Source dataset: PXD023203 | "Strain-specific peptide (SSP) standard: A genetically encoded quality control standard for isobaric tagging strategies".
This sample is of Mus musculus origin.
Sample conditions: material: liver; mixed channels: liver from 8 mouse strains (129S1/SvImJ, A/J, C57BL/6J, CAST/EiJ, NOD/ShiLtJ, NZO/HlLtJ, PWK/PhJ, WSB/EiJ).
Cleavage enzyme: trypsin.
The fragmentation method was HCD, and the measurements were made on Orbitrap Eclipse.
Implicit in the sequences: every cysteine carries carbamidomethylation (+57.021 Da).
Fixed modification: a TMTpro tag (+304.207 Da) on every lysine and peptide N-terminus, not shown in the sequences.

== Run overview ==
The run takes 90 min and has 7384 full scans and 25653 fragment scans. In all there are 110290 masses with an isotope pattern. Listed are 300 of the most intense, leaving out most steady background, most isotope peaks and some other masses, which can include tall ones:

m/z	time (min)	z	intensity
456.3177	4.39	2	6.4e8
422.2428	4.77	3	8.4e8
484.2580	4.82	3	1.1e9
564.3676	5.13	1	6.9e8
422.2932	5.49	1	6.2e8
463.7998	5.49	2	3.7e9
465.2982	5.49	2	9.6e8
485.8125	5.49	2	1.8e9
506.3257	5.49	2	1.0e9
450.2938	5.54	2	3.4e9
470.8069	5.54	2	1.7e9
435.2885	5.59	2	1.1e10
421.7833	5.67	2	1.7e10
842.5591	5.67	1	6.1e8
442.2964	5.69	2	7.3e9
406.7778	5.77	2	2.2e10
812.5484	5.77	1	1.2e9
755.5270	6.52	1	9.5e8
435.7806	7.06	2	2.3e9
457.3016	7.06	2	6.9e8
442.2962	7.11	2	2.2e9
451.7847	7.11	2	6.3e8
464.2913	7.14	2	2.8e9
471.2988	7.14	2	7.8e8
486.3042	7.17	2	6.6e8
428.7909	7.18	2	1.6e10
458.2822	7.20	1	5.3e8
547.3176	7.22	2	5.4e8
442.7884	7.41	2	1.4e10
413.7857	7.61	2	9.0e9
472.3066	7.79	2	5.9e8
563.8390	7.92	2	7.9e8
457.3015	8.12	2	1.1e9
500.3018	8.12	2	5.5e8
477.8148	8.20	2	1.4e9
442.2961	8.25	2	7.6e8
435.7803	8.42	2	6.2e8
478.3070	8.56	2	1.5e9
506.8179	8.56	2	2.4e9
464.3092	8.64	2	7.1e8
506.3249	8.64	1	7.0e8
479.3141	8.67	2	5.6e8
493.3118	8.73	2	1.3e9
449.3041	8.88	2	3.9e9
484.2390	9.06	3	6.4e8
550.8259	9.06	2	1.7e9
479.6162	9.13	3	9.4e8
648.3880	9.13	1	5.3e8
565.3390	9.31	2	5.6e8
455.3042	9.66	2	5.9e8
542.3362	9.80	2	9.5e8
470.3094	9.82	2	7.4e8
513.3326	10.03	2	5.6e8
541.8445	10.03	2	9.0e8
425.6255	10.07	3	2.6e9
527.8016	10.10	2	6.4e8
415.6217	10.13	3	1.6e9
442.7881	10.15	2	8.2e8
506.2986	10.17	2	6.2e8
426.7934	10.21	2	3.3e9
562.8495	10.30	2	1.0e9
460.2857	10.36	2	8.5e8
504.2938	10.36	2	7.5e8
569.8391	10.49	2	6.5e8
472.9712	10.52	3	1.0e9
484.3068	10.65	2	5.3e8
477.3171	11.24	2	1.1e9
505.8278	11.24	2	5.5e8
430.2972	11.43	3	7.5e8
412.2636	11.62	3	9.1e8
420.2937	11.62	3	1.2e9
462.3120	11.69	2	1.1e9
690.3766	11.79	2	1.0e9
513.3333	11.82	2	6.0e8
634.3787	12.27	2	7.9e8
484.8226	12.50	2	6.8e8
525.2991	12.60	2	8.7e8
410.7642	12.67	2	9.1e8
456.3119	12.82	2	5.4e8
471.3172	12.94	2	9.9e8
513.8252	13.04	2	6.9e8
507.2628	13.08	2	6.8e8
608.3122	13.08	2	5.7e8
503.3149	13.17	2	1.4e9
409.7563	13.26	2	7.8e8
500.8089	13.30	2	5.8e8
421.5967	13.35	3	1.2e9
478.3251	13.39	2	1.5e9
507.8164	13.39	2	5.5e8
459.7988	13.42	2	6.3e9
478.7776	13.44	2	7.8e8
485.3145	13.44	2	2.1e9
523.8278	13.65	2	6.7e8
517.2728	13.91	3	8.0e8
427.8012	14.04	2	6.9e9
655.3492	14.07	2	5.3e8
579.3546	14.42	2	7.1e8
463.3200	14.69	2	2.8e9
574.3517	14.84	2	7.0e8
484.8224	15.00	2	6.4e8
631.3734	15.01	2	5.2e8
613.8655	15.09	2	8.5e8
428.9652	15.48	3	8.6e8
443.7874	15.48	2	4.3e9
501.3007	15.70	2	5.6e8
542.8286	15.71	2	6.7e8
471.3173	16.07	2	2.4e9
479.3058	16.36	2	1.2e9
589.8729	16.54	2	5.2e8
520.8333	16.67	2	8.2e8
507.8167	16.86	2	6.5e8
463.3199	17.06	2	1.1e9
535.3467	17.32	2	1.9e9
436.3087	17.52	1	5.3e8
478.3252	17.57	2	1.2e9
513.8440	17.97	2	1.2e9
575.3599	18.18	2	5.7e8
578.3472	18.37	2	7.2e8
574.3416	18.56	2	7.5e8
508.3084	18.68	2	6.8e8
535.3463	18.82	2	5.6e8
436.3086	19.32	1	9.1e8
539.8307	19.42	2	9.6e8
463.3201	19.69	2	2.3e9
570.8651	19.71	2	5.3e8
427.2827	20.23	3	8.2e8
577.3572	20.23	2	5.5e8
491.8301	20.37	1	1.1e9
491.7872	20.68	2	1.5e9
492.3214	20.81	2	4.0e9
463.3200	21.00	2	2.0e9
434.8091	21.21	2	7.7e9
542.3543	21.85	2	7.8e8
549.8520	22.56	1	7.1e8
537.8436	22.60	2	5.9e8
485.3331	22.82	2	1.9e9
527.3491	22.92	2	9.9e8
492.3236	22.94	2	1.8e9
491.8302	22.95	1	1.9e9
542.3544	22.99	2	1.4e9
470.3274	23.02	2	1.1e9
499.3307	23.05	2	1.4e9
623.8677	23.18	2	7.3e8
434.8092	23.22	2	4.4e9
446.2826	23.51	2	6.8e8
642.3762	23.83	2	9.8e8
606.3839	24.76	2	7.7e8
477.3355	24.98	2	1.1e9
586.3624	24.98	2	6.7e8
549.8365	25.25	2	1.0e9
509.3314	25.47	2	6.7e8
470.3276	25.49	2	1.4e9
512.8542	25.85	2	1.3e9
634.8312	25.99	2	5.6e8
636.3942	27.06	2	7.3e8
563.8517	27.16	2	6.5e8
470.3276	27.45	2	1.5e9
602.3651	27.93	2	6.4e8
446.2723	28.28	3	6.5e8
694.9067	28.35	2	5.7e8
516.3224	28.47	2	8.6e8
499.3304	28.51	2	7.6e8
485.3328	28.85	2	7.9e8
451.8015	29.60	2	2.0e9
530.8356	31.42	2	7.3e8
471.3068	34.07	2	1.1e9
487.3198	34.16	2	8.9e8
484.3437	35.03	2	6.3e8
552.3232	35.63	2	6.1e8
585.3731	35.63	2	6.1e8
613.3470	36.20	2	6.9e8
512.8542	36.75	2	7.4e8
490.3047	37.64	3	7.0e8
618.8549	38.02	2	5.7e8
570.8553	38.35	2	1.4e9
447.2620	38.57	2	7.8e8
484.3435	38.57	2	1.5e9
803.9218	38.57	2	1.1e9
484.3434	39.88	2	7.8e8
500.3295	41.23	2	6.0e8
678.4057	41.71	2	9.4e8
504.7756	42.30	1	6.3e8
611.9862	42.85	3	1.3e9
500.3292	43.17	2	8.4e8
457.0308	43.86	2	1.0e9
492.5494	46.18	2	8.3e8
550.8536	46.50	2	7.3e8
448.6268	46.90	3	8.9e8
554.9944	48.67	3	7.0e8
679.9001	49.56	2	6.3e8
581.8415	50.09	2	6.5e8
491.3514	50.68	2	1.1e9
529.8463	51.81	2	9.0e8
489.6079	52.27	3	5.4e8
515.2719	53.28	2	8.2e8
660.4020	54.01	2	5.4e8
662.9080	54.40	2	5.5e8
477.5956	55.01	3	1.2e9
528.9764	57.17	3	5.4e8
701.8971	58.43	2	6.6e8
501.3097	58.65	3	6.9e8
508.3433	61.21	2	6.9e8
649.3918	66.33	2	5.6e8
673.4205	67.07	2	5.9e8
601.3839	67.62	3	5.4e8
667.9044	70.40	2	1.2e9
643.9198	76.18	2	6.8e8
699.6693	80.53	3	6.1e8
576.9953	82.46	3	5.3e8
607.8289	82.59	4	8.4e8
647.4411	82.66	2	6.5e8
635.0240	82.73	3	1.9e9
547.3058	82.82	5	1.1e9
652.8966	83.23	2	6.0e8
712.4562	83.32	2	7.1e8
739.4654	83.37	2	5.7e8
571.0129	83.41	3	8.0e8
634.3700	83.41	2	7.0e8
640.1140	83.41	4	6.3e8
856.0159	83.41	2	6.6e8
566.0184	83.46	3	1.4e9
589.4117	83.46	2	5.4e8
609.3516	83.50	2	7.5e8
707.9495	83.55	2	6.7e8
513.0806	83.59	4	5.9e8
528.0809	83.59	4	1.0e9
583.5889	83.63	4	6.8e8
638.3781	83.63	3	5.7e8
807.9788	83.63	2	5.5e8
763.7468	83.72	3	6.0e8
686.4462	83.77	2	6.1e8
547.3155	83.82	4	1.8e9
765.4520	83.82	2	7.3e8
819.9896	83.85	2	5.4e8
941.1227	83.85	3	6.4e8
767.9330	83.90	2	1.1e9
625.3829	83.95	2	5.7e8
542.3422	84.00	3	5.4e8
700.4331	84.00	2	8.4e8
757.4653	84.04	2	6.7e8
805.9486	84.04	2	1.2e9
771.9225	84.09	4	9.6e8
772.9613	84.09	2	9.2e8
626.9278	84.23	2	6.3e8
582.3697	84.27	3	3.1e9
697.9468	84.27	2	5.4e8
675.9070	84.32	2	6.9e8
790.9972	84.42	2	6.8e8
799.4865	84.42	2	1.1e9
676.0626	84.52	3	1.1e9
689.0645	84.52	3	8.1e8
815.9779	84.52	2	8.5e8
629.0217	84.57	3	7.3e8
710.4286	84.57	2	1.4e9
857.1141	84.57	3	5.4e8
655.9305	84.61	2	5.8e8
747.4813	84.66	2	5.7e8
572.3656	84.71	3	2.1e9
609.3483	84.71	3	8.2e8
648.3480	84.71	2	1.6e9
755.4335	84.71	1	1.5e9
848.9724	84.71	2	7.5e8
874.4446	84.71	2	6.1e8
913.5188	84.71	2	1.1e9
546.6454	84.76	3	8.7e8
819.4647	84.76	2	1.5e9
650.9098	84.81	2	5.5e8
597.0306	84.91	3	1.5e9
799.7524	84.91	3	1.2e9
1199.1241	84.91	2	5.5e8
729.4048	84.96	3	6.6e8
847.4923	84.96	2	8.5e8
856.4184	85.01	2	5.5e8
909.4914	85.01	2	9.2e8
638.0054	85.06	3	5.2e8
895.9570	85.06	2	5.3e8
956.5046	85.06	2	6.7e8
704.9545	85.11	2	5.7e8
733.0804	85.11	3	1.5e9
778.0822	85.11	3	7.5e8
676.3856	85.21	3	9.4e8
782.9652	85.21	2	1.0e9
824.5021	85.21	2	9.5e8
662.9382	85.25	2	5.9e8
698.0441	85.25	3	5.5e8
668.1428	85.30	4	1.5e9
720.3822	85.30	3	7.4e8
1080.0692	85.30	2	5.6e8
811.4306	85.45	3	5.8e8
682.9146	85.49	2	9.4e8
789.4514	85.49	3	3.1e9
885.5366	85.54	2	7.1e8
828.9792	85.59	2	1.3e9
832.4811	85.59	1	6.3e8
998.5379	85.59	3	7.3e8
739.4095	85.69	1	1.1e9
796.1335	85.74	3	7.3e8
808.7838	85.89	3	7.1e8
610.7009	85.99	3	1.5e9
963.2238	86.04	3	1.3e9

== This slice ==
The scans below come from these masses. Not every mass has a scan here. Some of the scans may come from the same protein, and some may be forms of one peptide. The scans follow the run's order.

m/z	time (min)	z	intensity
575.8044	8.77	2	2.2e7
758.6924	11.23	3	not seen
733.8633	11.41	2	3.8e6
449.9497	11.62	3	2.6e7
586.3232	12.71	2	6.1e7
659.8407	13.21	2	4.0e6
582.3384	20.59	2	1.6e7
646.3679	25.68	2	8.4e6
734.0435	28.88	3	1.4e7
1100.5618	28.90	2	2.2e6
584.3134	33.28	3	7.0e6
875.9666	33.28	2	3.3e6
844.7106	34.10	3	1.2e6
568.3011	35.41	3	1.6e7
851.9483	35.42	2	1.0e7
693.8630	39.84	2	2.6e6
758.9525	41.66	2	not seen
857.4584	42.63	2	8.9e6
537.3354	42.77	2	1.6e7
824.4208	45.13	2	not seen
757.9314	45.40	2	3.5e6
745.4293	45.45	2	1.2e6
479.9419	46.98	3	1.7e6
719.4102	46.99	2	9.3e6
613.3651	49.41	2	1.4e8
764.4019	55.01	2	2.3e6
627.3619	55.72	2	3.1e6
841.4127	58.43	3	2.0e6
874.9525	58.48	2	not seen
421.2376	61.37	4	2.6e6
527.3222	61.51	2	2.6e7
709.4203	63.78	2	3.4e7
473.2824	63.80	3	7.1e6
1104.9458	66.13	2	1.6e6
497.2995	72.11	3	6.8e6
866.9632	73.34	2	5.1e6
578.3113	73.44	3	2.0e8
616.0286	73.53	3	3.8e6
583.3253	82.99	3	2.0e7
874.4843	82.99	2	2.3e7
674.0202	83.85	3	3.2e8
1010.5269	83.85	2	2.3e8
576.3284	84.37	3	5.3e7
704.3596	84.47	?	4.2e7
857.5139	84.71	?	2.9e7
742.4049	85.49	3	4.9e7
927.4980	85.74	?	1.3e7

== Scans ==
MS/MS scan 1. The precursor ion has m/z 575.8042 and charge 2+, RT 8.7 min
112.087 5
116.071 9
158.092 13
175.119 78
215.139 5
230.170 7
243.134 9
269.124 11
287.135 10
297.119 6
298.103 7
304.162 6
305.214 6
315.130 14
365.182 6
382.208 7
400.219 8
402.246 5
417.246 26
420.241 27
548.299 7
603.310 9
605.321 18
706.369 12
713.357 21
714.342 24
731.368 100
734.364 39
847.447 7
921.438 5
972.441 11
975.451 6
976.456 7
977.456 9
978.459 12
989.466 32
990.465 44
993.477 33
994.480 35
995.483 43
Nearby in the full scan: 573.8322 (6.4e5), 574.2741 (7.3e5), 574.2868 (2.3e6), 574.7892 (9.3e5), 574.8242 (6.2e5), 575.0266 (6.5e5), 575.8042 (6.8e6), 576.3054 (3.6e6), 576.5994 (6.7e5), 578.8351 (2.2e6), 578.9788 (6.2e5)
Call: DQGELER, 0.99
Peaks accounted for: 112.09 Imm-R-NH3; 158.09 y1-NH3; 175.12 y1; 215.14 EL-CO internal; 243.13 EL internal; 287.14 y2-NH3; 297.12 QGE-H2O internal; 304.16 y2; 305.21 cleaved tag; 315.13 QGE internal; 400.22 y3-NH3; 417.25 y3; 420.24 b1; 548.30 b2; 603.31 y5; 605.32 b3; 706.37 a4; 713.36 y6-H2O; 714.34 y6-NH3; 731.37 y6; 734.36 b4; 847.45 b5

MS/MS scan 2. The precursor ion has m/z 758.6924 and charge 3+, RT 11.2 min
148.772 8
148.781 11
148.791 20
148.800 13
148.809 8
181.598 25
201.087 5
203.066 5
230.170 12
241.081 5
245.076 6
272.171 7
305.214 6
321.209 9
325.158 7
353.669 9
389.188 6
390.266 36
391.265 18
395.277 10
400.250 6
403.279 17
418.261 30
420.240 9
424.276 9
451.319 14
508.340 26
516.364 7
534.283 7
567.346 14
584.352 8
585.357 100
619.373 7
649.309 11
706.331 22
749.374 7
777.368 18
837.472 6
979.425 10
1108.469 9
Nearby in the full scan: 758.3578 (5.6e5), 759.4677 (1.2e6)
Call: DNDGASDEAEEGGSQGK, 0.99
Peaks accounted for: 305.21 cleaved tag; 420.24 b1; 451.32 y1; 508.34 y2; 534.28 b2; 619.37 y3-NH3; 649.31 b3; 706.33 b4; 749.37 a5; 777.37 b5; 837.47 y6; 979.43 b7; 1108.47 b8

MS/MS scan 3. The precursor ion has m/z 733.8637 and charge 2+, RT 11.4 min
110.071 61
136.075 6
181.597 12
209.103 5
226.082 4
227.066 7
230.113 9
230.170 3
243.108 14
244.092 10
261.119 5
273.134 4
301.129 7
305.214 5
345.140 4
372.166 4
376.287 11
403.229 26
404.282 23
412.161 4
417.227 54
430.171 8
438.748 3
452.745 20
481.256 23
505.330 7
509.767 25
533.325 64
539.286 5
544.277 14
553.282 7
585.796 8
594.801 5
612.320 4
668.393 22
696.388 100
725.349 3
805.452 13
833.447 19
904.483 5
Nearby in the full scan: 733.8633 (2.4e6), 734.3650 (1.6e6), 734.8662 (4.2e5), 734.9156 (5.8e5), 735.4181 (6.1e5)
Call: VEYHAGGSTQN, 0.99
Peaks accounted for: 110.07 Imm-H; 136.08 Imm-Y; 209.10 HA internal; 230.11 TQ internal; 243.11 y2-H2O; 244.09 y2-NH3; 261.12 y2; 273.13 YH-CO internal; 301.13 YH internal; 305.21 cleaved tag; 345.14 y3-NH3; 372.17 YHA internal; 376.29 a1; 404.28 b1; 412.16 EYH-H2O internal; 430.17 EYH internal; 452.75 b5++; 481.26 b6++; 505.33 a2; 509.77 b7++; 533.33 b2; 544.28 b8-H2O++; 553.28 b8++; 594.80 b9-H2O++; 668.39 a3; 696.39 b3; 725.35 precursor-NH3++; 805.45 a4; 833.45 b4; 904.48 b5

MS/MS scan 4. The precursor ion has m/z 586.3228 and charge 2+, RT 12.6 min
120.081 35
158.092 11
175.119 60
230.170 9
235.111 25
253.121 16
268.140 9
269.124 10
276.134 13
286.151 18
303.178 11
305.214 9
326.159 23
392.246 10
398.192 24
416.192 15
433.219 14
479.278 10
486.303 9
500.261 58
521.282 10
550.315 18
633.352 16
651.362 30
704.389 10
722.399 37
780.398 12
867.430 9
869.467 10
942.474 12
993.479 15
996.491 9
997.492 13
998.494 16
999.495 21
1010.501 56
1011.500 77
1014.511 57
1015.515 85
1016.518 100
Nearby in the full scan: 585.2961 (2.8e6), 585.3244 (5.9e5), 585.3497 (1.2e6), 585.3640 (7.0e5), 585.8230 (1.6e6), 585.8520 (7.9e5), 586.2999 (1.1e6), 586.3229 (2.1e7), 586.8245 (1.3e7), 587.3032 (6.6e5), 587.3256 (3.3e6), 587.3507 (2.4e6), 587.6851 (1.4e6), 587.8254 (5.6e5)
Call: SSATAFQR, 0.99
Peaks accounted for: 120.08 Imm-F; 158.09 y1-NH3; 175.12 y1; 286.15 y2-NH3; 303.18 y2; 305.21 cleaved tag; 392.25 b1; 433.22 y3-NH3; 479.28 b2; 521.28 y4; 550.32 b3; 633.35 b4-H2O; 651.36 b4; 704.39 b5-H2O; 722.40 b5; 780.40 y7; 869.47 b6

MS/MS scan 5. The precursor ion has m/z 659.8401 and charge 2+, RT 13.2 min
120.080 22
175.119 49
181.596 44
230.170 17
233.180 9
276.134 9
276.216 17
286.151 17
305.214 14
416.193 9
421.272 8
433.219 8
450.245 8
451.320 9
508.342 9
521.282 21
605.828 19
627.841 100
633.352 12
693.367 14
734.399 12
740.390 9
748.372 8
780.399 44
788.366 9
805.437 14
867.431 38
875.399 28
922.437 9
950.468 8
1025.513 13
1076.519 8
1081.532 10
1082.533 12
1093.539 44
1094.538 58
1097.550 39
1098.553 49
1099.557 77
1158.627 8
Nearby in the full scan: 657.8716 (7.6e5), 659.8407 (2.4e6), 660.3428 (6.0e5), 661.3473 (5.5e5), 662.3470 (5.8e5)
Compared with scan 4, the neutral mass is about 147.03 Da heavier. The peaks in common include scan 4's y1, y4 and y7.
Call: M(+15.99)SSATAFQR, 0.99
Peaks accounted for: 120.08 Imm-F; 175.12 y1; 286.15 y2-NH3; 305.21 cleaved tag; 433.22 y3-NH3; 450.25 y3; 521.28 y4; 627.84 precursor-CH4SO++; 633.35 b4-CH4SO; 693.37 y6; 734.40 b5-CH4SO; 780.40 y7; 805.44 b6-CH4SO; 867.43 y8

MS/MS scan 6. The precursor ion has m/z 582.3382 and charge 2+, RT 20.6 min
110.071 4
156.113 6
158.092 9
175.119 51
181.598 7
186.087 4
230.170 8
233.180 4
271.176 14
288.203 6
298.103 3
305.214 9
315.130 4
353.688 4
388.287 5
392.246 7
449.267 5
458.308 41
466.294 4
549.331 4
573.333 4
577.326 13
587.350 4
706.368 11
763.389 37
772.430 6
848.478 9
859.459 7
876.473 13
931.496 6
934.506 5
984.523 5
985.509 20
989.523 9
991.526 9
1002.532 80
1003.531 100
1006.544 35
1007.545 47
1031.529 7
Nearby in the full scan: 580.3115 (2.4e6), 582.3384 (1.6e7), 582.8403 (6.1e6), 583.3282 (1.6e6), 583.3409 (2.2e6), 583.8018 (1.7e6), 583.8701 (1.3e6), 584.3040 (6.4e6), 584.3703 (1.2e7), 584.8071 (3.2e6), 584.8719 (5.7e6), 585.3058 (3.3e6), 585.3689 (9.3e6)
Call: SGQEGILR, 0.99
Peaks accounted for: 158.09 y1-NH3; 175.12 y1; 271.18 y2-NH3; 288.20 y2; 305.21 cleaved tag; 315.13 GQE internal; 392.25 b1; 449.27 b2; 458.31 y4; 549.33 a3; 573.33 precursor-H2O++; 577.33 b3; 587.35 y5; 706.37 b4; 763.39 b5; 772.43 y7; 848.48 a6; 876.47 b6

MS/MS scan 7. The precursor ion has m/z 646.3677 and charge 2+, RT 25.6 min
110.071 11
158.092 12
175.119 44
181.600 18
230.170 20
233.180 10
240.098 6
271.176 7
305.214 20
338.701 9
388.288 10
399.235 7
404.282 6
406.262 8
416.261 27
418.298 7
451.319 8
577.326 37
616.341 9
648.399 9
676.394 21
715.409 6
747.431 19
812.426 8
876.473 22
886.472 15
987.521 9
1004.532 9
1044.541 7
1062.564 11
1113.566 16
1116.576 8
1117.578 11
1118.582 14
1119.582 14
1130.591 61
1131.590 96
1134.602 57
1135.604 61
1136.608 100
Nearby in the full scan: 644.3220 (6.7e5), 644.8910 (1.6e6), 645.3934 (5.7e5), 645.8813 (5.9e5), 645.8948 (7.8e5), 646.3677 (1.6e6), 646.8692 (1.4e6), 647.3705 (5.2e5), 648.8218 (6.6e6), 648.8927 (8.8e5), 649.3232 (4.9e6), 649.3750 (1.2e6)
Call: TGNVAEQLR, 0.99
Peaks accounted for: 158.09 y1-NH3; 175.12 y1; 271.18 y2-NH3; 305.21 cleaved tag; 399.24 y3-NH3; 406.26 b1; 416.26 y3; 577.33 b3; 616.34 y5; 648.40 a4; 676.39 b4; 715.41 y6; 747.43 b5; 812.43 y7-NH3; 876.47 b6; 886.47 y8; 1004.53 b7

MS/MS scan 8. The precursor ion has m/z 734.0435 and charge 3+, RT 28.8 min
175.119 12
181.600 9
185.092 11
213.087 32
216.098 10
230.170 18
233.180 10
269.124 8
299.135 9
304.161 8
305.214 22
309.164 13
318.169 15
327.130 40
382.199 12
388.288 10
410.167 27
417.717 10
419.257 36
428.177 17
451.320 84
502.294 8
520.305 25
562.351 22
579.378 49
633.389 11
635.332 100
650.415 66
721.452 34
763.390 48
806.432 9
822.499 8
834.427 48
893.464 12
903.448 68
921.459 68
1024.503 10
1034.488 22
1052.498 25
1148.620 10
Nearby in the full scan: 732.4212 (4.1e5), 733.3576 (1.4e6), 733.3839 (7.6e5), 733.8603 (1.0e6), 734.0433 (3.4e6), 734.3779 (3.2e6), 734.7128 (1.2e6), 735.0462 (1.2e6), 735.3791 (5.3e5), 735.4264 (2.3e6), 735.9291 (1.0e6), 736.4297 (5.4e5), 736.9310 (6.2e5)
Call: NTDQASMPDNTAAQK, 0.99
Peaks accounted for: 185.09 PD-CO internal; 213.09 PD internal; 216.10 NT internal; 305.21 cleaved tag; 327.13 PDN internal; 419.26 b1; 428.18 PDNT internal; 451.32 y1; 502.29 b2-H2O; 520.31 b2; 562.35 y2-NH3; 579.38 y2; 633.39 y3-NH3; 635.33 b3; 650.42 y3; 721.45 y4; 763.39 b4; 806.43 a5; 822.50 y5; 834.43 b5; 893.46 a6; 903.45 b6-H2O; 921.46 b6; 1024.50 a7; 1034.49 b7-H2O; 1052.50 b7; 1148.62 y8

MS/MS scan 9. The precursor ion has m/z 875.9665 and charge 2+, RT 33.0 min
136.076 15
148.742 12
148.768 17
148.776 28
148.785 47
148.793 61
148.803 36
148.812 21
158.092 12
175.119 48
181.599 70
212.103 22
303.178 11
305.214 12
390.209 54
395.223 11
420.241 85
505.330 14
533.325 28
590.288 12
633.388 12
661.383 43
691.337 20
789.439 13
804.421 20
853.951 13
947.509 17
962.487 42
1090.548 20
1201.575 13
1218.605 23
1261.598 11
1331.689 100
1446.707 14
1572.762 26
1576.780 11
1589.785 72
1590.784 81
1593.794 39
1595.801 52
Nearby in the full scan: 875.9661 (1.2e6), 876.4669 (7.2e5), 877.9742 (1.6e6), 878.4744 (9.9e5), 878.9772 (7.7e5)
Call: DLQQGTLTAESQR, 0.99
Peaks accounted for: 158.09 y1-NH3; 175.12 y1; 303.18 y2; 305.21 cleaved tag; 390.21 y3; 420.24 b1; 505.33 a2; 533.33 b2; 590.29 y5; 633.39 a3; 661.38 b3; 691.34 y6; 789.44 b4; 804.42 y7; 947.51 b6; 962.49 y9; 1090.55 y10; 1201.58 y11-NH3; 1218.61 y11; 1331.69 y12

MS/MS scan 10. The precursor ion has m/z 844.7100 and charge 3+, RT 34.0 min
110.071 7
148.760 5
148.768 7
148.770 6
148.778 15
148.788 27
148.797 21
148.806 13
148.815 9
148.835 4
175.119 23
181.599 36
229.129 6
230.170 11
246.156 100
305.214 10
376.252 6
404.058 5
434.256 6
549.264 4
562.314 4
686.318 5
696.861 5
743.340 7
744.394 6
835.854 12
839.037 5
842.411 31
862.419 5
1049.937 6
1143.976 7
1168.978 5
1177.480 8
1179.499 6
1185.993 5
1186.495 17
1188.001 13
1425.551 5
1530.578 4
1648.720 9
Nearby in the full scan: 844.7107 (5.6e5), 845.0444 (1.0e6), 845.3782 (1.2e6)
Call: EQAGGDATENFEDVGHSTDAR with a sodium ion in place of a proton (+21.982 Da); the site is not settled, 0.40
Peaks accounted for: 110.07 Imm-H; 175.12 y1; 229.13 y2-NH3; 246.16 y2; 305.21 cleaved tag; 434.26 b1; 549.26 y5; 562.31 b2; 686.32 y6; 743.34 y7; 835.85 y15++; 839.04 precursor-NH3+++; 842.41 y8; 862.42 b6; 1049.94 y20++; 1143.98 b19++; 1179.50 b20++

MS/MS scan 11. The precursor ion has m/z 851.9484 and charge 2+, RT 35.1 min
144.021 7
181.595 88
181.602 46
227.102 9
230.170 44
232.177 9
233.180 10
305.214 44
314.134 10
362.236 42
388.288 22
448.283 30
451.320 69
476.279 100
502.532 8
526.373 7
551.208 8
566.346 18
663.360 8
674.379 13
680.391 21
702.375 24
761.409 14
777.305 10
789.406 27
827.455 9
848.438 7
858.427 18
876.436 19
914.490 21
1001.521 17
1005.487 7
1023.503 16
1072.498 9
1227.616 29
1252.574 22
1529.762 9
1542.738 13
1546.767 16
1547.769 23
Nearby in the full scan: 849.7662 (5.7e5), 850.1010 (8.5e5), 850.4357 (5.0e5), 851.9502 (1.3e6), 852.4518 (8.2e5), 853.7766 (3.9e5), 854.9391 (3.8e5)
Call: GNPESSFNDK, 0.99
Peaks accounted for: 227.10 PE internal; 305.21 cleaved tag; 314.13 PES internal; 362.24 b1; 448.28 a2; 451.32 y1; 476.28 b2; 566.35 y2; 663.36 y3-NH3; 674.38 a4; 680.39 y3; 702.38 b4; 761.41 a5; 789.41 b5; 827.46 y4; 848.44 a6; 858.43 b6-H2O; 876.44 b6; 914.49 y5; 1001.52 y6; 1005.49 b7-H2O; 1023.50 b7; 1227.62 y8; 1252.57 b9

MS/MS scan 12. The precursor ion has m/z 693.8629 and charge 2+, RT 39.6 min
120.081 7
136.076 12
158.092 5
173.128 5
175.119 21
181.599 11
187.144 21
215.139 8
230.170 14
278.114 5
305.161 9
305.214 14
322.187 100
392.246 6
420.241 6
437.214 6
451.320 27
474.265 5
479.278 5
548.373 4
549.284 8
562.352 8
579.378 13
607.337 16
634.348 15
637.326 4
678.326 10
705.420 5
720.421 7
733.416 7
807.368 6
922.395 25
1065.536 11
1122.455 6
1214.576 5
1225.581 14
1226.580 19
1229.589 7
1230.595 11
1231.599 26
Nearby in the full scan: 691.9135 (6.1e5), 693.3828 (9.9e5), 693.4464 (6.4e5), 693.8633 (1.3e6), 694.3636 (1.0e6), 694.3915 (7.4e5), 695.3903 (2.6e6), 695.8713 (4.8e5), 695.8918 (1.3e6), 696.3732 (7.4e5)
Call: SSQITEDFR, 0.99
Peaks accounted for: 120.08 Imm-F; 158.09 y1-NH3; 175.12 y1; 305.16 y2-NH3; 305.21 cleaved tag; 322.19 y2; 392.25 b1; 437.21 y3; 479.28 b2; 607.34 b3; 720.42 b4; 1065.54 b7

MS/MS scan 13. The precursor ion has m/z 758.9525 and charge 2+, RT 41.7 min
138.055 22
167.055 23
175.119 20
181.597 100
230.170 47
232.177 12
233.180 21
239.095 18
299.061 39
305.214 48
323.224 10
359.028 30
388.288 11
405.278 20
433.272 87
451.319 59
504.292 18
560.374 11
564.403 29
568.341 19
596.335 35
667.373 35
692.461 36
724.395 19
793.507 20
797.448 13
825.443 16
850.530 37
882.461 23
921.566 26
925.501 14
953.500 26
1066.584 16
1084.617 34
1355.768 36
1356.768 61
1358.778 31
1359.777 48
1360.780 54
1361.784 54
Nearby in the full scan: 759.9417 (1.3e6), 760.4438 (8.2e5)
Call: QYAGTGALK, 0.99
Peaks accounted for: 305.21 cleaved tag; 405.28 a1; 433.27 b1; 451.32 y1; 564.40 y2; 568.34 a2; 596.34 b2; 667.37 b3; 692.46 y4; 724.40 b4; 793.51 y5; 797.45 a5; 825.44 b5; 850.53 y6; 882.46 b6; 921.57 y7; 925.50 a7; 953.50 b7; 1066.58 b8

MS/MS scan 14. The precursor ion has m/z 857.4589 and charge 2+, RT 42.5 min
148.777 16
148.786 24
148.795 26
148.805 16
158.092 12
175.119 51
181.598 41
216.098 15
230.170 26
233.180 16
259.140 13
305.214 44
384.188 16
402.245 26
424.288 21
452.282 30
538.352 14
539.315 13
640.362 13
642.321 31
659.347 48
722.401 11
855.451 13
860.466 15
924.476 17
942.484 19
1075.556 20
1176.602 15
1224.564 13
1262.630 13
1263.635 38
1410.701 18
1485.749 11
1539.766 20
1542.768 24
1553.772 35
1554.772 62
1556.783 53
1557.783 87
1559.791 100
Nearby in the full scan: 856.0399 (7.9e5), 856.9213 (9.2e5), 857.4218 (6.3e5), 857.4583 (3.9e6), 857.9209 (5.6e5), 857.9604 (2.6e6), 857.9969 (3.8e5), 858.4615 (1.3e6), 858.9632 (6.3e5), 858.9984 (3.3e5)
Call: FSTSQSLPASQTR, 0.99
Peaks accounted for: 158.09 y1-NH3; 175.12 y1; 259.14 y2-NH3; 305.21 cleaved tag; 384.19 PASQ internal; 424.29 a1; 452.28 b1; 539.32 b2; 640.36 b3; 642.32 y6-NH3; 659.35 y6; 855.45 b5; 924.48 b6-H2O; 942.48 b6; 1262.63 y12

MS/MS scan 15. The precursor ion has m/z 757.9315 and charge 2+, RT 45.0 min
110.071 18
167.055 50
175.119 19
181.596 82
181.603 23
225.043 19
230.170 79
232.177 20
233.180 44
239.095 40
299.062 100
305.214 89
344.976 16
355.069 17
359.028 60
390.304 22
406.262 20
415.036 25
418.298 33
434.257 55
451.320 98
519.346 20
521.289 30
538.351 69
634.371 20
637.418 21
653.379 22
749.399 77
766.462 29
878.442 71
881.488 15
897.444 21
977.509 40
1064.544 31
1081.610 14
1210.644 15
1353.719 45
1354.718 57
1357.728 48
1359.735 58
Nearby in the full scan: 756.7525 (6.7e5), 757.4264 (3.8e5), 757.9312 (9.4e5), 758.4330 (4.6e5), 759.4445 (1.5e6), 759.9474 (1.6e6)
Call: ESLDEVSK, 0.99
Peaks accounted for: 305.21 cleaved tag; 406.26 a1; 434.26 b1; 451.32 y1; 521.29 b2; 538.35 y2; 634.37 b3; 637.42 y3; 749.40 b4; 766.46 y4; 878.44 b5; 881.49 y5; 977.51 b6; 1064.54 b7; 1081.61 y7

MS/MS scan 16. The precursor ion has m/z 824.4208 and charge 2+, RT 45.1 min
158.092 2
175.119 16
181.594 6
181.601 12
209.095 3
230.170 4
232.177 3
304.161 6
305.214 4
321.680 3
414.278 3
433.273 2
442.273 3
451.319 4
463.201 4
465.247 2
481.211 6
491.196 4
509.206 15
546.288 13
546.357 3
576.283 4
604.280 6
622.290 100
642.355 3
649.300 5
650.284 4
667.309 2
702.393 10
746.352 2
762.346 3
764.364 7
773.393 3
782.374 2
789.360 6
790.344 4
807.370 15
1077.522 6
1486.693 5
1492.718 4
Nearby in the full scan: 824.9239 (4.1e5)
Call: HEAMITDLEER, 0.99
Peaks accounted for: 158.09 y1-NH3; 175.12 y1; 304.16 y2; 305.21 cleaved tag; 414.28 a1; 442.27 b1; 546.29 y4; 642.36 b3; 773.39 b4; 1077.52 y9

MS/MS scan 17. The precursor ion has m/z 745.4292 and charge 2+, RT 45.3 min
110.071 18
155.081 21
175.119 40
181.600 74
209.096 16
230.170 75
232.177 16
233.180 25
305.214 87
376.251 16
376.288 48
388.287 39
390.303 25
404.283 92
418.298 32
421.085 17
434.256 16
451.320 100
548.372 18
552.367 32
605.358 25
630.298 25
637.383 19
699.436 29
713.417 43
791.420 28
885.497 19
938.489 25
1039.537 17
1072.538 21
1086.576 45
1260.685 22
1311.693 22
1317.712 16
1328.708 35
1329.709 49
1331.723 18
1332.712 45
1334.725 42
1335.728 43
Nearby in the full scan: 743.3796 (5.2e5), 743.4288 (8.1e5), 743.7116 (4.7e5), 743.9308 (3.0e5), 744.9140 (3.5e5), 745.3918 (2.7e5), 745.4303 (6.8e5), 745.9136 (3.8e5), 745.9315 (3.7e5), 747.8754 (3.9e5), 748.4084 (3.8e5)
Call: VSNGEFTK, 0.99
Peaks accounted for: 305.21 cleaved tag; 376.29 a1; 404.28 b1; 451.32 y1; 552.37 y2; 605.36 b3; 699.44 y3; 791.42 b5; 885.50 y5; 938.49 b6; 1039.54 b7; 1086.58 y7

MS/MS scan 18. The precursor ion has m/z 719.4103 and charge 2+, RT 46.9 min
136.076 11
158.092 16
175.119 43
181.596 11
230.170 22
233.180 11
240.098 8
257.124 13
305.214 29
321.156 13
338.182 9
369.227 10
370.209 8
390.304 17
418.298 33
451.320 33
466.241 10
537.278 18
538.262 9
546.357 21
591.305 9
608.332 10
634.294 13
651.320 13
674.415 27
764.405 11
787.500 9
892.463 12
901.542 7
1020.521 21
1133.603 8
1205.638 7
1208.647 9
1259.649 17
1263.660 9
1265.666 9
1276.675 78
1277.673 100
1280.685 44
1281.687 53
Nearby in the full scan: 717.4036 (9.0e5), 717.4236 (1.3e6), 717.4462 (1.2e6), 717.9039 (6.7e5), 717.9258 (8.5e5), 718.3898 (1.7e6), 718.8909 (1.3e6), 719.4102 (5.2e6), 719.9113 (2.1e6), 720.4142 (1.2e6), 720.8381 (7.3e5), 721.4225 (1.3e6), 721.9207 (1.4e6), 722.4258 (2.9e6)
Call: LQQLNAQYR, 0.99
Peaks accounted for: 136.08 Imm-Y; 158.09 y1-NH3; 175.12 y1; 305.21 cleaved tag; 321.16 y2-NH3; 338.18 y2; 370.21 QQL internal; 390.30 a1; 418.30 b1; 466.24 y3; 537.28 y4; 546.36 b2; 634.29 y5-NH3; 651.32 y5; 674.42 b3; 764.41 y6; 787.50 b4; 892.46 y7; 901.54 b5; 1020.52 y8

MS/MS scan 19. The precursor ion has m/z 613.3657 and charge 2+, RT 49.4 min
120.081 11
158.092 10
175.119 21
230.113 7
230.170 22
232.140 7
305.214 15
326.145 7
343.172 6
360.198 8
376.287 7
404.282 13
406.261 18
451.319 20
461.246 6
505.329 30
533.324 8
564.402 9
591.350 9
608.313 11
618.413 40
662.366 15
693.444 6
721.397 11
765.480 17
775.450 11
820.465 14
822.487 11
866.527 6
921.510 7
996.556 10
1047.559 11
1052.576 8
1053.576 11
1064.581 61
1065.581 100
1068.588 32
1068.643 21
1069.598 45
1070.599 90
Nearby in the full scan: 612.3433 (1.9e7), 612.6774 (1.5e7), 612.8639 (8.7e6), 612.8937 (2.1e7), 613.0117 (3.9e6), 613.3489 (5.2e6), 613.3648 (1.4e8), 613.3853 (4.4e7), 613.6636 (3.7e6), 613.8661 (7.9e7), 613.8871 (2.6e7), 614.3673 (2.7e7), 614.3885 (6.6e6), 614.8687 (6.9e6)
Call: TVIFTQGR, 0.99
Peaks accounted for: 120.08 Imm-F; 158.09 y1-NH3; 175.12 y1; 232.14 y2; 305.21 cleaved tag; 343.17 y3-NH3; 360.20 y3; 406.26 b1; 461.25 y4; 505.33 b2; 608.31 y5; 618.41 b3; 721.40 y6; 765.48 b4; 820.47 y7; 866.53 b5

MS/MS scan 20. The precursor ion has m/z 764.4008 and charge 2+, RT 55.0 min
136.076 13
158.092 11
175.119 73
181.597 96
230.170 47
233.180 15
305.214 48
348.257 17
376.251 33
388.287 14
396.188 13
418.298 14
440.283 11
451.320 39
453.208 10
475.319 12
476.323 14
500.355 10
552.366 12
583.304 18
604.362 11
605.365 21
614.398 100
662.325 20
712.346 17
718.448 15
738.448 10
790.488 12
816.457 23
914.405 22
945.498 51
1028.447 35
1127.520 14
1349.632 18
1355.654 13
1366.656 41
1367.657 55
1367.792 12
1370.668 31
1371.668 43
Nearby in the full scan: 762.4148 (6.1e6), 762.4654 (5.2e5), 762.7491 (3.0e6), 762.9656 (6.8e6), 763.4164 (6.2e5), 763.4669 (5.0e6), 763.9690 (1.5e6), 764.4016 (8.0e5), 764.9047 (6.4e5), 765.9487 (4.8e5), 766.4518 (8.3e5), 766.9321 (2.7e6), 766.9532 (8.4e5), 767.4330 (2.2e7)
Call: YDESDNVLIR, 0.99
Peaks accounted for: 136.08 Imm-Y; 158.09 y1-NH3; 175.12 y1; 305.21 cleaved tag; 440.28 a1; 500.36 y4; 583.30 b2; 614.40 y5; 712.35 b3; 816.46 y7; 914.41 b5; 945.50 y8; 1028.45 b6; 1127.52 b7

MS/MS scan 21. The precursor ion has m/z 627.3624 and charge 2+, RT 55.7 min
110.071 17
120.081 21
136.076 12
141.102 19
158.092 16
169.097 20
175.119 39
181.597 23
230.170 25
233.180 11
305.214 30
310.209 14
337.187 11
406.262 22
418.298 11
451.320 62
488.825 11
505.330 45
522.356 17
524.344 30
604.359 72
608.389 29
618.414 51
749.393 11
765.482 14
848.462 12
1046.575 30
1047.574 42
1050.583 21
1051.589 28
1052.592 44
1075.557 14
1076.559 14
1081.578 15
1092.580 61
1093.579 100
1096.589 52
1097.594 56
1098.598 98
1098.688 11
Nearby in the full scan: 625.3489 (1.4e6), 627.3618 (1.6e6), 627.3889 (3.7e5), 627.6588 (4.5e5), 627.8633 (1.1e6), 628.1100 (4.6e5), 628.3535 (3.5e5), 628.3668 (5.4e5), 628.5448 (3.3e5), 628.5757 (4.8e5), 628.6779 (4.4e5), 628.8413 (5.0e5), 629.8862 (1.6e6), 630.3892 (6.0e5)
Against scan 19, the neutral mass is about 27.99 Da heavier. Shared peaks include scan 19's b1, b2, b3, b4 and y1. Moved by the same mass: scan 19's y6 to 749.39, y7 to 848.46.
Call: TVIFT(+27.99)QGR, 0.85
Peaks accounted for: 120.08 Imm-F; 158.09 y1-NH3; 175.12 y1; 305.21 cleaved tag; 406.26 b1; 505.33 b2; 618.41 b3; 749.39 y6; 765.48 b4; 848.46 y7

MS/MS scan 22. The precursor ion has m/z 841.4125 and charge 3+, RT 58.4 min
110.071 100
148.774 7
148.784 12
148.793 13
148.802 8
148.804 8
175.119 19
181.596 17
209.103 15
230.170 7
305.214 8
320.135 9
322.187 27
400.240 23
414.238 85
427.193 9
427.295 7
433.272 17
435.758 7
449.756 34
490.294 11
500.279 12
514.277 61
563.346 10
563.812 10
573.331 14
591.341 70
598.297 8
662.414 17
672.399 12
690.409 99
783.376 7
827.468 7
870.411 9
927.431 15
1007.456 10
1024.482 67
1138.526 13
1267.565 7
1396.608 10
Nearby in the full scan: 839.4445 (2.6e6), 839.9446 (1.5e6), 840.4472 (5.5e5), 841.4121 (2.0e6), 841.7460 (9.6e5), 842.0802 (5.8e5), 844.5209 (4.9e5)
Call: QGTVHAEVEENPGSGQFEFR, 0.99
Peaks accounted for: 110.07 Imm-H; 175.12 y1; 209.10 HA internal; 305.21 cleaved tag; 322.19 y2; 414.24 b5++; 427.19 y7-NH3++; 433.27 b1; 449.76 b6++; 490.29 b2; 514.28 b7++; 563.35 a3; 563.81 b8++; 573.33 b3-H2O; 591.34 b3; 598.30 y4; 662.41 a4; 672.40 b4-H2O; 690.41 b4; 783.38 y6; 827.47 b5; 870.41 y7; 927.43 y8; 1007.46 y9-NH3; 1024.48 y9; 1138.53 y10; 1267.57 y11; 1396.61 y12

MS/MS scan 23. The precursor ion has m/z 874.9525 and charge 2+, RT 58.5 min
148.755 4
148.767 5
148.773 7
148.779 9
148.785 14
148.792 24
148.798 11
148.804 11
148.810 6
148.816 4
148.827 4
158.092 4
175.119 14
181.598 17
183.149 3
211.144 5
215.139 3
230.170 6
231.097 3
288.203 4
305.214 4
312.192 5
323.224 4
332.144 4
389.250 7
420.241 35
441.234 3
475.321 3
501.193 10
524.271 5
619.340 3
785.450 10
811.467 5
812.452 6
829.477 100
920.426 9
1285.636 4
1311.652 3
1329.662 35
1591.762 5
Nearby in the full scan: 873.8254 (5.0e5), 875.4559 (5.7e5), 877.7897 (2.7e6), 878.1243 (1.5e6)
Call: DPSSNDPLTETIR, 0.99
Peaks accounted for: 158.09 y1-NH3; 175.12 y1; 183.15 PL-CO internal; 211.14 PL internal; 215.14 LT internal; 231.10 TE internal; 288.20 y2; 305.21 cleaved tag; 312.19 PLT internal; 332.14 TET internal; 389.25 y3; 420.24 b1; 441.23 PLTE internal; 501.19 PSSND internal; 619.34 y5; 811.47 y7-H2O; 812.45 y7-NH3; 829.48 y7; 920.43 b6; 1311.65 y12-H2O; 1329.66 y12

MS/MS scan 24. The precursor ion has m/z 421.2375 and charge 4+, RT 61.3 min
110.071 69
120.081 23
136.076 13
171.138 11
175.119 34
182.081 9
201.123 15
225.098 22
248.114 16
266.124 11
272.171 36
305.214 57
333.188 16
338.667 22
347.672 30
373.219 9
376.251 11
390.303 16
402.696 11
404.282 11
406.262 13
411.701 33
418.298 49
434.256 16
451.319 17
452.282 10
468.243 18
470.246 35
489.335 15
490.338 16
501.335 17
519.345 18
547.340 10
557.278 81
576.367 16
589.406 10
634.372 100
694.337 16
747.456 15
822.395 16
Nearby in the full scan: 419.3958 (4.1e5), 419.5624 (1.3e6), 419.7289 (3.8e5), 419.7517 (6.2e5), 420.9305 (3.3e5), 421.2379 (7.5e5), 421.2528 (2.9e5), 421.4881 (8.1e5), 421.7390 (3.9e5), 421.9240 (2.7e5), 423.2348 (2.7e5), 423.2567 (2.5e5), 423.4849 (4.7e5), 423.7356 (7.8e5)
Call: LTDLLGAHSHSAR, 0.99
Peaks accounted for: 110.07 Imm-H; 175.12 y1; 225.10 HS internal; 266.12 GAH internal; 305.21 cleaved tag; 333.19 y3; 338.67 y6-H2O++; 347.67 y6++; 390.30 a1; 402.70 y8-H2O++; 411.70 y8++; 418.30 b1; 468.24 y9++; 470.25 y4; 501.34 b2-H2O; 519.35 b2; 557.28 y5; 634.37 b3; 694.34 y6; 747.46 b4; 822.40 y8

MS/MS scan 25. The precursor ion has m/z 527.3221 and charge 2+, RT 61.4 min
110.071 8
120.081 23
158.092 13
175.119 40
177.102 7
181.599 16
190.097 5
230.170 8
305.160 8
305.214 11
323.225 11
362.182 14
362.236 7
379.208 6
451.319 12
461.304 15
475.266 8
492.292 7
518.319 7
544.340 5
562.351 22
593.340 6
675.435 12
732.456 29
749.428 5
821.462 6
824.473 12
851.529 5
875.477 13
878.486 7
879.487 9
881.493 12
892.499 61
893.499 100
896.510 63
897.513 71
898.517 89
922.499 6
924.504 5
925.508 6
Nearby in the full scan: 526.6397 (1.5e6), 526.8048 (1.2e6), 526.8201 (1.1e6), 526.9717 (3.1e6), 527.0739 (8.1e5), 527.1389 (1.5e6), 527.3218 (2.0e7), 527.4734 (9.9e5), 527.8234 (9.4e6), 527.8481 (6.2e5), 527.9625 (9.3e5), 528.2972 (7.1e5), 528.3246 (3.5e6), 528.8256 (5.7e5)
Call: GVTLGFR, 0.99
Peaks accounted for: 120.08 Imm-F; 158.09 y1-NH3; 175.12 y1; 305.16 y2-NH3; 305.21 cleaved tag; 362.18 y3-NH3; 362.24 b1; 379.21 y3; 461.30 b2; 475.27 y4-NH3; 492.29 y4; 518.32 precursor-H2O++; 544.34 b3-H2O; 562.35 b3; 593.34 y5; 675.44 b4; 732.46 b5

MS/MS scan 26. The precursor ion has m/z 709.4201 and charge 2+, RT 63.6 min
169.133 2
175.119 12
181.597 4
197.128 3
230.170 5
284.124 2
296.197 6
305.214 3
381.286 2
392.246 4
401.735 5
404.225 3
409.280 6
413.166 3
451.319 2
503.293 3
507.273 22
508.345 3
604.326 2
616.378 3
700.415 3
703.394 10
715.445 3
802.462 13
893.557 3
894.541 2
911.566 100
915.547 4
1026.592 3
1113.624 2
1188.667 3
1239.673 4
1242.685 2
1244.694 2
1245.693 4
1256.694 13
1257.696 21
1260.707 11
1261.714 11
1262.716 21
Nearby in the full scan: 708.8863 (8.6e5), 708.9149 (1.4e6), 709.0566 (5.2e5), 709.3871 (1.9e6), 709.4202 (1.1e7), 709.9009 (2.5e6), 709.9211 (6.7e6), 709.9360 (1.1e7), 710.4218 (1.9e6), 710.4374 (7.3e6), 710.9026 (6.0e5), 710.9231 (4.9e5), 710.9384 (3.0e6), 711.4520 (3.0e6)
Call: SDPVVIVSAAR, 0.99
Peaks accounted for: 169.13 PV-CO internal; 175.12 y1; 197.13 PV internal; 296.20 PVV internal; 305.21 cleaved tag; 392.25 b1; 404.23 y4; 409.28 PVVI internal; 503.29 y5; 507.27 b2; 604.33 b3; 616.38 y6; 700.42 precursor-H2O++; 703.39 b4; 715.45 y7; 802.46 b5; 893.56 y9-H2O; 894.54 y9-NH3; 911.57 y9; 915.55 b6; 1026.59 y10

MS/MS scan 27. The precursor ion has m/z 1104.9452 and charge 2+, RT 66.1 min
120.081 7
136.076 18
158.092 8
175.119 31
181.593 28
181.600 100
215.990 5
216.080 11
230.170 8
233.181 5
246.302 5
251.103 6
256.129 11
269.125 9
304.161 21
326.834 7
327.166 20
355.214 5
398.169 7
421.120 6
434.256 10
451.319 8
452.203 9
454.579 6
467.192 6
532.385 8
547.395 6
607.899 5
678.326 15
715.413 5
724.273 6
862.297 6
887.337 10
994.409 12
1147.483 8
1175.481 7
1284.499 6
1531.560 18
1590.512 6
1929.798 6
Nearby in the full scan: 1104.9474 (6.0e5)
Call: EEDSCSYFYCMEER, 0.99
Peaks accounted for: 120.08 Imm-F; 136.08 Imm-Y; 158.09 y1-NH3; 175.12 y1; 304.16 y2; 398.17 SYF internal; 421.12 CME internal; 434.26 b1; 678.33 b3; 724.27 y5; 887.34 y6; 994.41 b6-H2O; 1147.48 a7; 1175.48 b7; 1284.50 y9; 1531.56 y11

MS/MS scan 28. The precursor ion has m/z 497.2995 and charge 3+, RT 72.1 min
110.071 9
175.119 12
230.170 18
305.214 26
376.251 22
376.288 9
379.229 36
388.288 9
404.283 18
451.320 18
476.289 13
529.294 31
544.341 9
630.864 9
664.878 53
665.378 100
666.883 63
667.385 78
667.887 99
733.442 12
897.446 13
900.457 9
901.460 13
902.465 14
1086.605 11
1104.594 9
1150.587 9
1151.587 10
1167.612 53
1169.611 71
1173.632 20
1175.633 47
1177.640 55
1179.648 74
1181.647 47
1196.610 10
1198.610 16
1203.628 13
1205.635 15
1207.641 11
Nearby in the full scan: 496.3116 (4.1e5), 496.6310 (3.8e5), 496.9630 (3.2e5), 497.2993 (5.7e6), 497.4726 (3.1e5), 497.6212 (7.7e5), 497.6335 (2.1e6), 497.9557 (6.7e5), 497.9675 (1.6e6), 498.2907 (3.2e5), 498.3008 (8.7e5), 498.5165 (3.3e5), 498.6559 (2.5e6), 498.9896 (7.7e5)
Call: unknown

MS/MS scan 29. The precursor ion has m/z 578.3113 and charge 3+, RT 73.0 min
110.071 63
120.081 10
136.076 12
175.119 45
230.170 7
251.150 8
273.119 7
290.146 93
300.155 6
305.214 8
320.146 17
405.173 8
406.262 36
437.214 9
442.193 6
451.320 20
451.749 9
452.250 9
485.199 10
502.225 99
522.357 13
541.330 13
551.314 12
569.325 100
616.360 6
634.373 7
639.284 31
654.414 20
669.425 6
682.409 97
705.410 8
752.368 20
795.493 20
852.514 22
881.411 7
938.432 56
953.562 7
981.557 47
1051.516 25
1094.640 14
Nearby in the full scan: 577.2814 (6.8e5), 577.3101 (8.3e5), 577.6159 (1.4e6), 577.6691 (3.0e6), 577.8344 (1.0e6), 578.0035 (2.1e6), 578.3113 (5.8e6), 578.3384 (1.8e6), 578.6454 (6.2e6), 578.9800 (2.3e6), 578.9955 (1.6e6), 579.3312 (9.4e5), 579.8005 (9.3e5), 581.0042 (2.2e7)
Call: TYIIGELHPDDR, 0.99
Peaks accounted for: 110.07 Imm-H; 136.08 Imm-Y; 175.12 y1; 251.15 LH internal; 273.12 y2-NH3; 290.15 y2; 300.16 IGE internal; 305.21 cleaved tag; 320.15 y5++; 405.17 y3; 406.26 b1; 437.21 GELH internal; 485.20 y4-NH3; 502.23 y4; 541.33 a2; 551.31 b2-H2O; 569.33 b2; 639.28 y5; 654.41 a3; 682.41 b3; 752.37 y6; 795.49 b4; 852.51 b5; 881.41 y7; 938.43 y8; 953.56 a6; 981.56 b6; 1051.52 y9; 1094.64 b7

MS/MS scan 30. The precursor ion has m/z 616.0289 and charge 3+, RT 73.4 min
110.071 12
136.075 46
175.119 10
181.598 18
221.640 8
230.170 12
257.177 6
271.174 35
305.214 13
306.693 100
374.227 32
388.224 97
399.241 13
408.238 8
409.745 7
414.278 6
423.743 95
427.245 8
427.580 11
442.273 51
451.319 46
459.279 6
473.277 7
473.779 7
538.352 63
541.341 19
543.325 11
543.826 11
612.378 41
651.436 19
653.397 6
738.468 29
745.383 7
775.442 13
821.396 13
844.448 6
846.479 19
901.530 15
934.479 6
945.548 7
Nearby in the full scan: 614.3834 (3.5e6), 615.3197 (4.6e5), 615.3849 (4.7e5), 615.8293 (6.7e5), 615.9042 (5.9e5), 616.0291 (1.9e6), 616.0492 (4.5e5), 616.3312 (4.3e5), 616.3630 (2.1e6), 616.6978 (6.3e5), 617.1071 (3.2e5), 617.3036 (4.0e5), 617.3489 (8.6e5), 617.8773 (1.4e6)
Call: HVAYAVYSLSK, 0.99
Peaks accounted for: 110.07 Imm-H; 136.08 Imm-Y; 221.64 b1++; 271.17 b2++; 305.21 cleaved tag; 306.69 b3++; 388.22 b4++; 414.28 a1; 423.74 b5++; 442.27 b1; 451.32 y1; 473.28 b6++; 473.78 b6++ isotope; 538.35 y2; 541.34 b2; 612.38 b3; 651.44 y3; 738.47 y4; 775.44 b4; 846.48 b5; 901.53 y5; 945.55 b6

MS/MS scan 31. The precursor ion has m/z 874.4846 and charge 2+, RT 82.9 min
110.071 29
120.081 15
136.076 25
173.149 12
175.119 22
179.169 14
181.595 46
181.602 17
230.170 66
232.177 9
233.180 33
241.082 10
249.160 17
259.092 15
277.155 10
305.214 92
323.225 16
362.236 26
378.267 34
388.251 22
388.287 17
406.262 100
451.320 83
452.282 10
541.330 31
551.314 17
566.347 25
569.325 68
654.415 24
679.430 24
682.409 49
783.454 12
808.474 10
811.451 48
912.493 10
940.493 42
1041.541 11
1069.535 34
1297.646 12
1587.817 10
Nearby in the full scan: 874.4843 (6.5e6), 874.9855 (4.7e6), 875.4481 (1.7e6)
Call: TYLEEELDK, 0.99
Peaks accounted for: 136.08 Imm-Y; 241.08 EE-H2O internal; 249.16 YL-CO internal; 259.09 EE internal; 277.16 YL internal; 305.21 cleaved tag; 378.27 a1; 406.26 b1; 451.32 y1; 541.33 a2; 551.31 b2-H2O; 566.35 y2; 569.33 b2; 654.42 a3; 679.43 y3; 682.41 b3; 783.45 a4; 808.47 y4; 811.45 b4; 912.49 a5; 940.49 b5; 1041.54 a6; 1069.54 b6; 1297.65 b8

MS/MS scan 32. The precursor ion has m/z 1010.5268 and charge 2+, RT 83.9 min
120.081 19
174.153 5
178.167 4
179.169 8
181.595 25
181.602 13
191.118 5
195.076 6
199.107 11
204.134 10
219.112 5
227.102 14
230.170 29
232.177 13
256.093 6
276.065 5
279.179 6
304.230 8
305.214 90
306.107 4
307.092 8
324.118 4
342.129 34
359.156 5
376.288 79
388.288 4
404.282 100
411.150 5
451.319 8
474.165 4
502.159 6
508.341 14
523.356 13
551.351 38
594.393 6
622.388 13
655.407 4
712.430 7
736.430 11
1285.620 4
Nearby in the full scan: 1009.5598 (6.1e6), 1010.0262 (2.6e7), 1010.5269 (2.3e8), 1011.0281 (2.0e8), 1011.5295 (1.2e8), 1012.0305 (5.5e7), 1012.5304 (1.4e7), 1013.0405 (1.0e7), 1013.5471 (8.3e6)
Call: VFANPEDCAGFGK, 0.99
Peaks accounted for: 120.08 Imm-F; 191.12 FA-CO internal; 199.11 PE-CO internal; 219.11 FA internal; 227.10 PE internal; 276.07 DC internal; 305.21 cleaved tag; 324.12 PED-H2O internal; 342.13 PED internal; 376.29 a1; 404.28 b1; 451.32 y1; 502.16 PEDC internal; 508.34 y2; 523.36 a2; 551.35 b2; 594.39 a3; 622.39 b3; 655.41 y3; 712.43 y4; 736.43 b4

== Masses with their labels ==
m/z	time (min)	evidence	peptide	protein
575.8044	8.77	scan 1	DQGELER	Myh9
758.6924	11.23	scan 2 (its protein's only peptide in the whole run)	DNDGASDEAEEGGSQGK	Ppm1b (rests on one peptide)
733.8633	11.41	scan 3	VEYHAGGSTQN	Adk
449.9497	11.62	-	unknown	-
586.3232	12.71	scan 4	SSATAFQR	Mgst1
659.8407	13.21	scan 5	M(+15.99)SSATAFQR	Mgst1
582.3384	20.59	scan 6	SGQEGILR	Urad
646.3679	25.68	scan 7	TGNVAEQLR	Ptgr2
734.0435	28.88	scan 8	NTDQASMPDNTAAQK	Myh9 (or a close relative)
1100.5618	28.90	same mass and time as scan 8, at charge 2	NTDQASMPDNTAAQK	Myh9 (or a close relative)
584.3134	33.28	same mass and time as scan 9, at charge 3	DLQQGTLTAESQR	Urad
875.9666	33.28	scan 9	DLQQGTLTAESQR	Urad
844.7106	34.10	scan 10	EQAGGDATENFEDVGHSTDAR and a sodium ion in place of a proton (+21.982 Da), position not fixed by the fragments (only a guess)	Cyb5a, if the peptide is right
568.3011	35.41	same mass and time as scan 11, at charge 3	GNPESSFNDK	Cyp2d26
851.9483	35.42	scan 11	GNPESSFNDK	Cyp2d26
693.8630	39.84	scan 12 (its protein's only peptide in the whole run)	SSQITEDFR	Fads2 (rests on one peptide)
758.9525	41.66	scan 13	QYAGTGALK	Sacm1l
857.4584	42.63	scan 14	FSTSQSLPASQTR	Mug1
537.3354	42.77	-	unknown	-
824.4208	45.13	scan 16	HEAMITDLEER	Myh9
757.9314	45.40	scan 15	ESLDEVSK	Timm44
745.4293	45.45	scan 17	VSNGEFTK	Sc5d
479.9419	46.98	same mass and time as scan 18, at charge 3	LQQLNAQYR	Urad
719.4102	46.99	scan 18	LQQLNAQYR	Urad
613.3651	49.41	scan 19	TVIFTQGR	Adk
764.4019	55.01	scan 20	YDESDNVLIR	Timm44
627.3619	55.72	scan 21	TVIFT(+27.99)QGR	Adk
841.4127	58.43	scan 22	QGTVHAEVEENPGSGQFEFR	Timm21
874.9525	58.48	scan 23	DPSSNDPLTETIR	Mug1
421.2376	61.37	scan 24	LTDLLGAHSHSAR	Urad
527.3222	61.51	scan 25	GVTLGFR	Rpl9
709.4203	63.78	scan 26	SDPVVIVSAAR	Acat2
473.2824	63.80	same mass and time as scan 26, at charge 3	SDPVVIVSAAR	Acat2
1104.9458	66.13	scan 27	EEDSCSYFYCMEER	Mug1
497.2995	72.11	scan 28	unknown	-
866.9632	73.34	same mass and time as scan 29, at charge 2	TYIIGELHPDDR	Cyb5a
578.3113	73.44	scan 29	TYIIGELHPDDR	Cyb5a
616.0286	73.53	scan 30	HVAYAVYSLSK	Mug1 (or a close relative)
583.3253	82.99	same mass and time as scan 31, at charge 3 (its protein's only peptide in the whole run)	TYLEEELDK	Kynu (rests on one peptide)
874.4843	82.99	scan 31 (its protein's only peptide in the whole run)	TYLEEELDK	Kynu (rests on one peptide)
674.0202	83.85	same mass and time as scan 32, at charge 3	VFANPEDCAGFGK	Mgst1
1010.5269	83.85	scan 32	VFANPEDCAGFGK	Mgst1
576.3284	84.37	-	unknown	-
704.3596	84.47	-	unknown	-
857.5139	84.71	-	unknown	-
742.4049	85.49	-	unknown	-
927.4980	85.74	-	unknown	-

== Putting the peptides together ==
- Scans 1, 8 and 16: 3 peptides of Myosin-9 (Myh9, Q8VDD5). These scans cover residues 203-209, 359-373 and 1025-1035 of its 1960 residues. 1 of the peptides could also come from a close relative.
- Scans 3, 19 and 21: 2 peptides of Adenosine kinase (Adk, P55264). These scans cover residues 74-84 and 277-284 of its 361 residues.
- Scans 4, 5 and 32: 3 peptides of Microsomal glutathione S-transferase 1 (Mgst1, Q91VS7). These scans cover residues 30-38 and 43-55 of its 155 residues.
- Scans 6, 9, 18 and 24: 4 peptides of 2-oxo-4-hydroxy-4-carboxy-5-ureidoimidazoline decarboxylase (Urad, Q283N4). These scans cover residues 58-65, 74-86, 104-112 and 162-174 of its 178 residues.
- Scans 14, 23, 27 and 30: 4 peptides of Murinoglobulin-1 (Mug1, P28665). These scans cover residues 417-430, 436-446, 564-576 and 722-734 of its 1476 residues. 1 of the peptides could also come from a close relative.
- Scans 15 and 20: 2 peptides of Mitochondrial import inner membrane translocase subunit TIM44 (Timm44, O35857). These scans cover residues 131-138 and 265-274 of its 452 residues.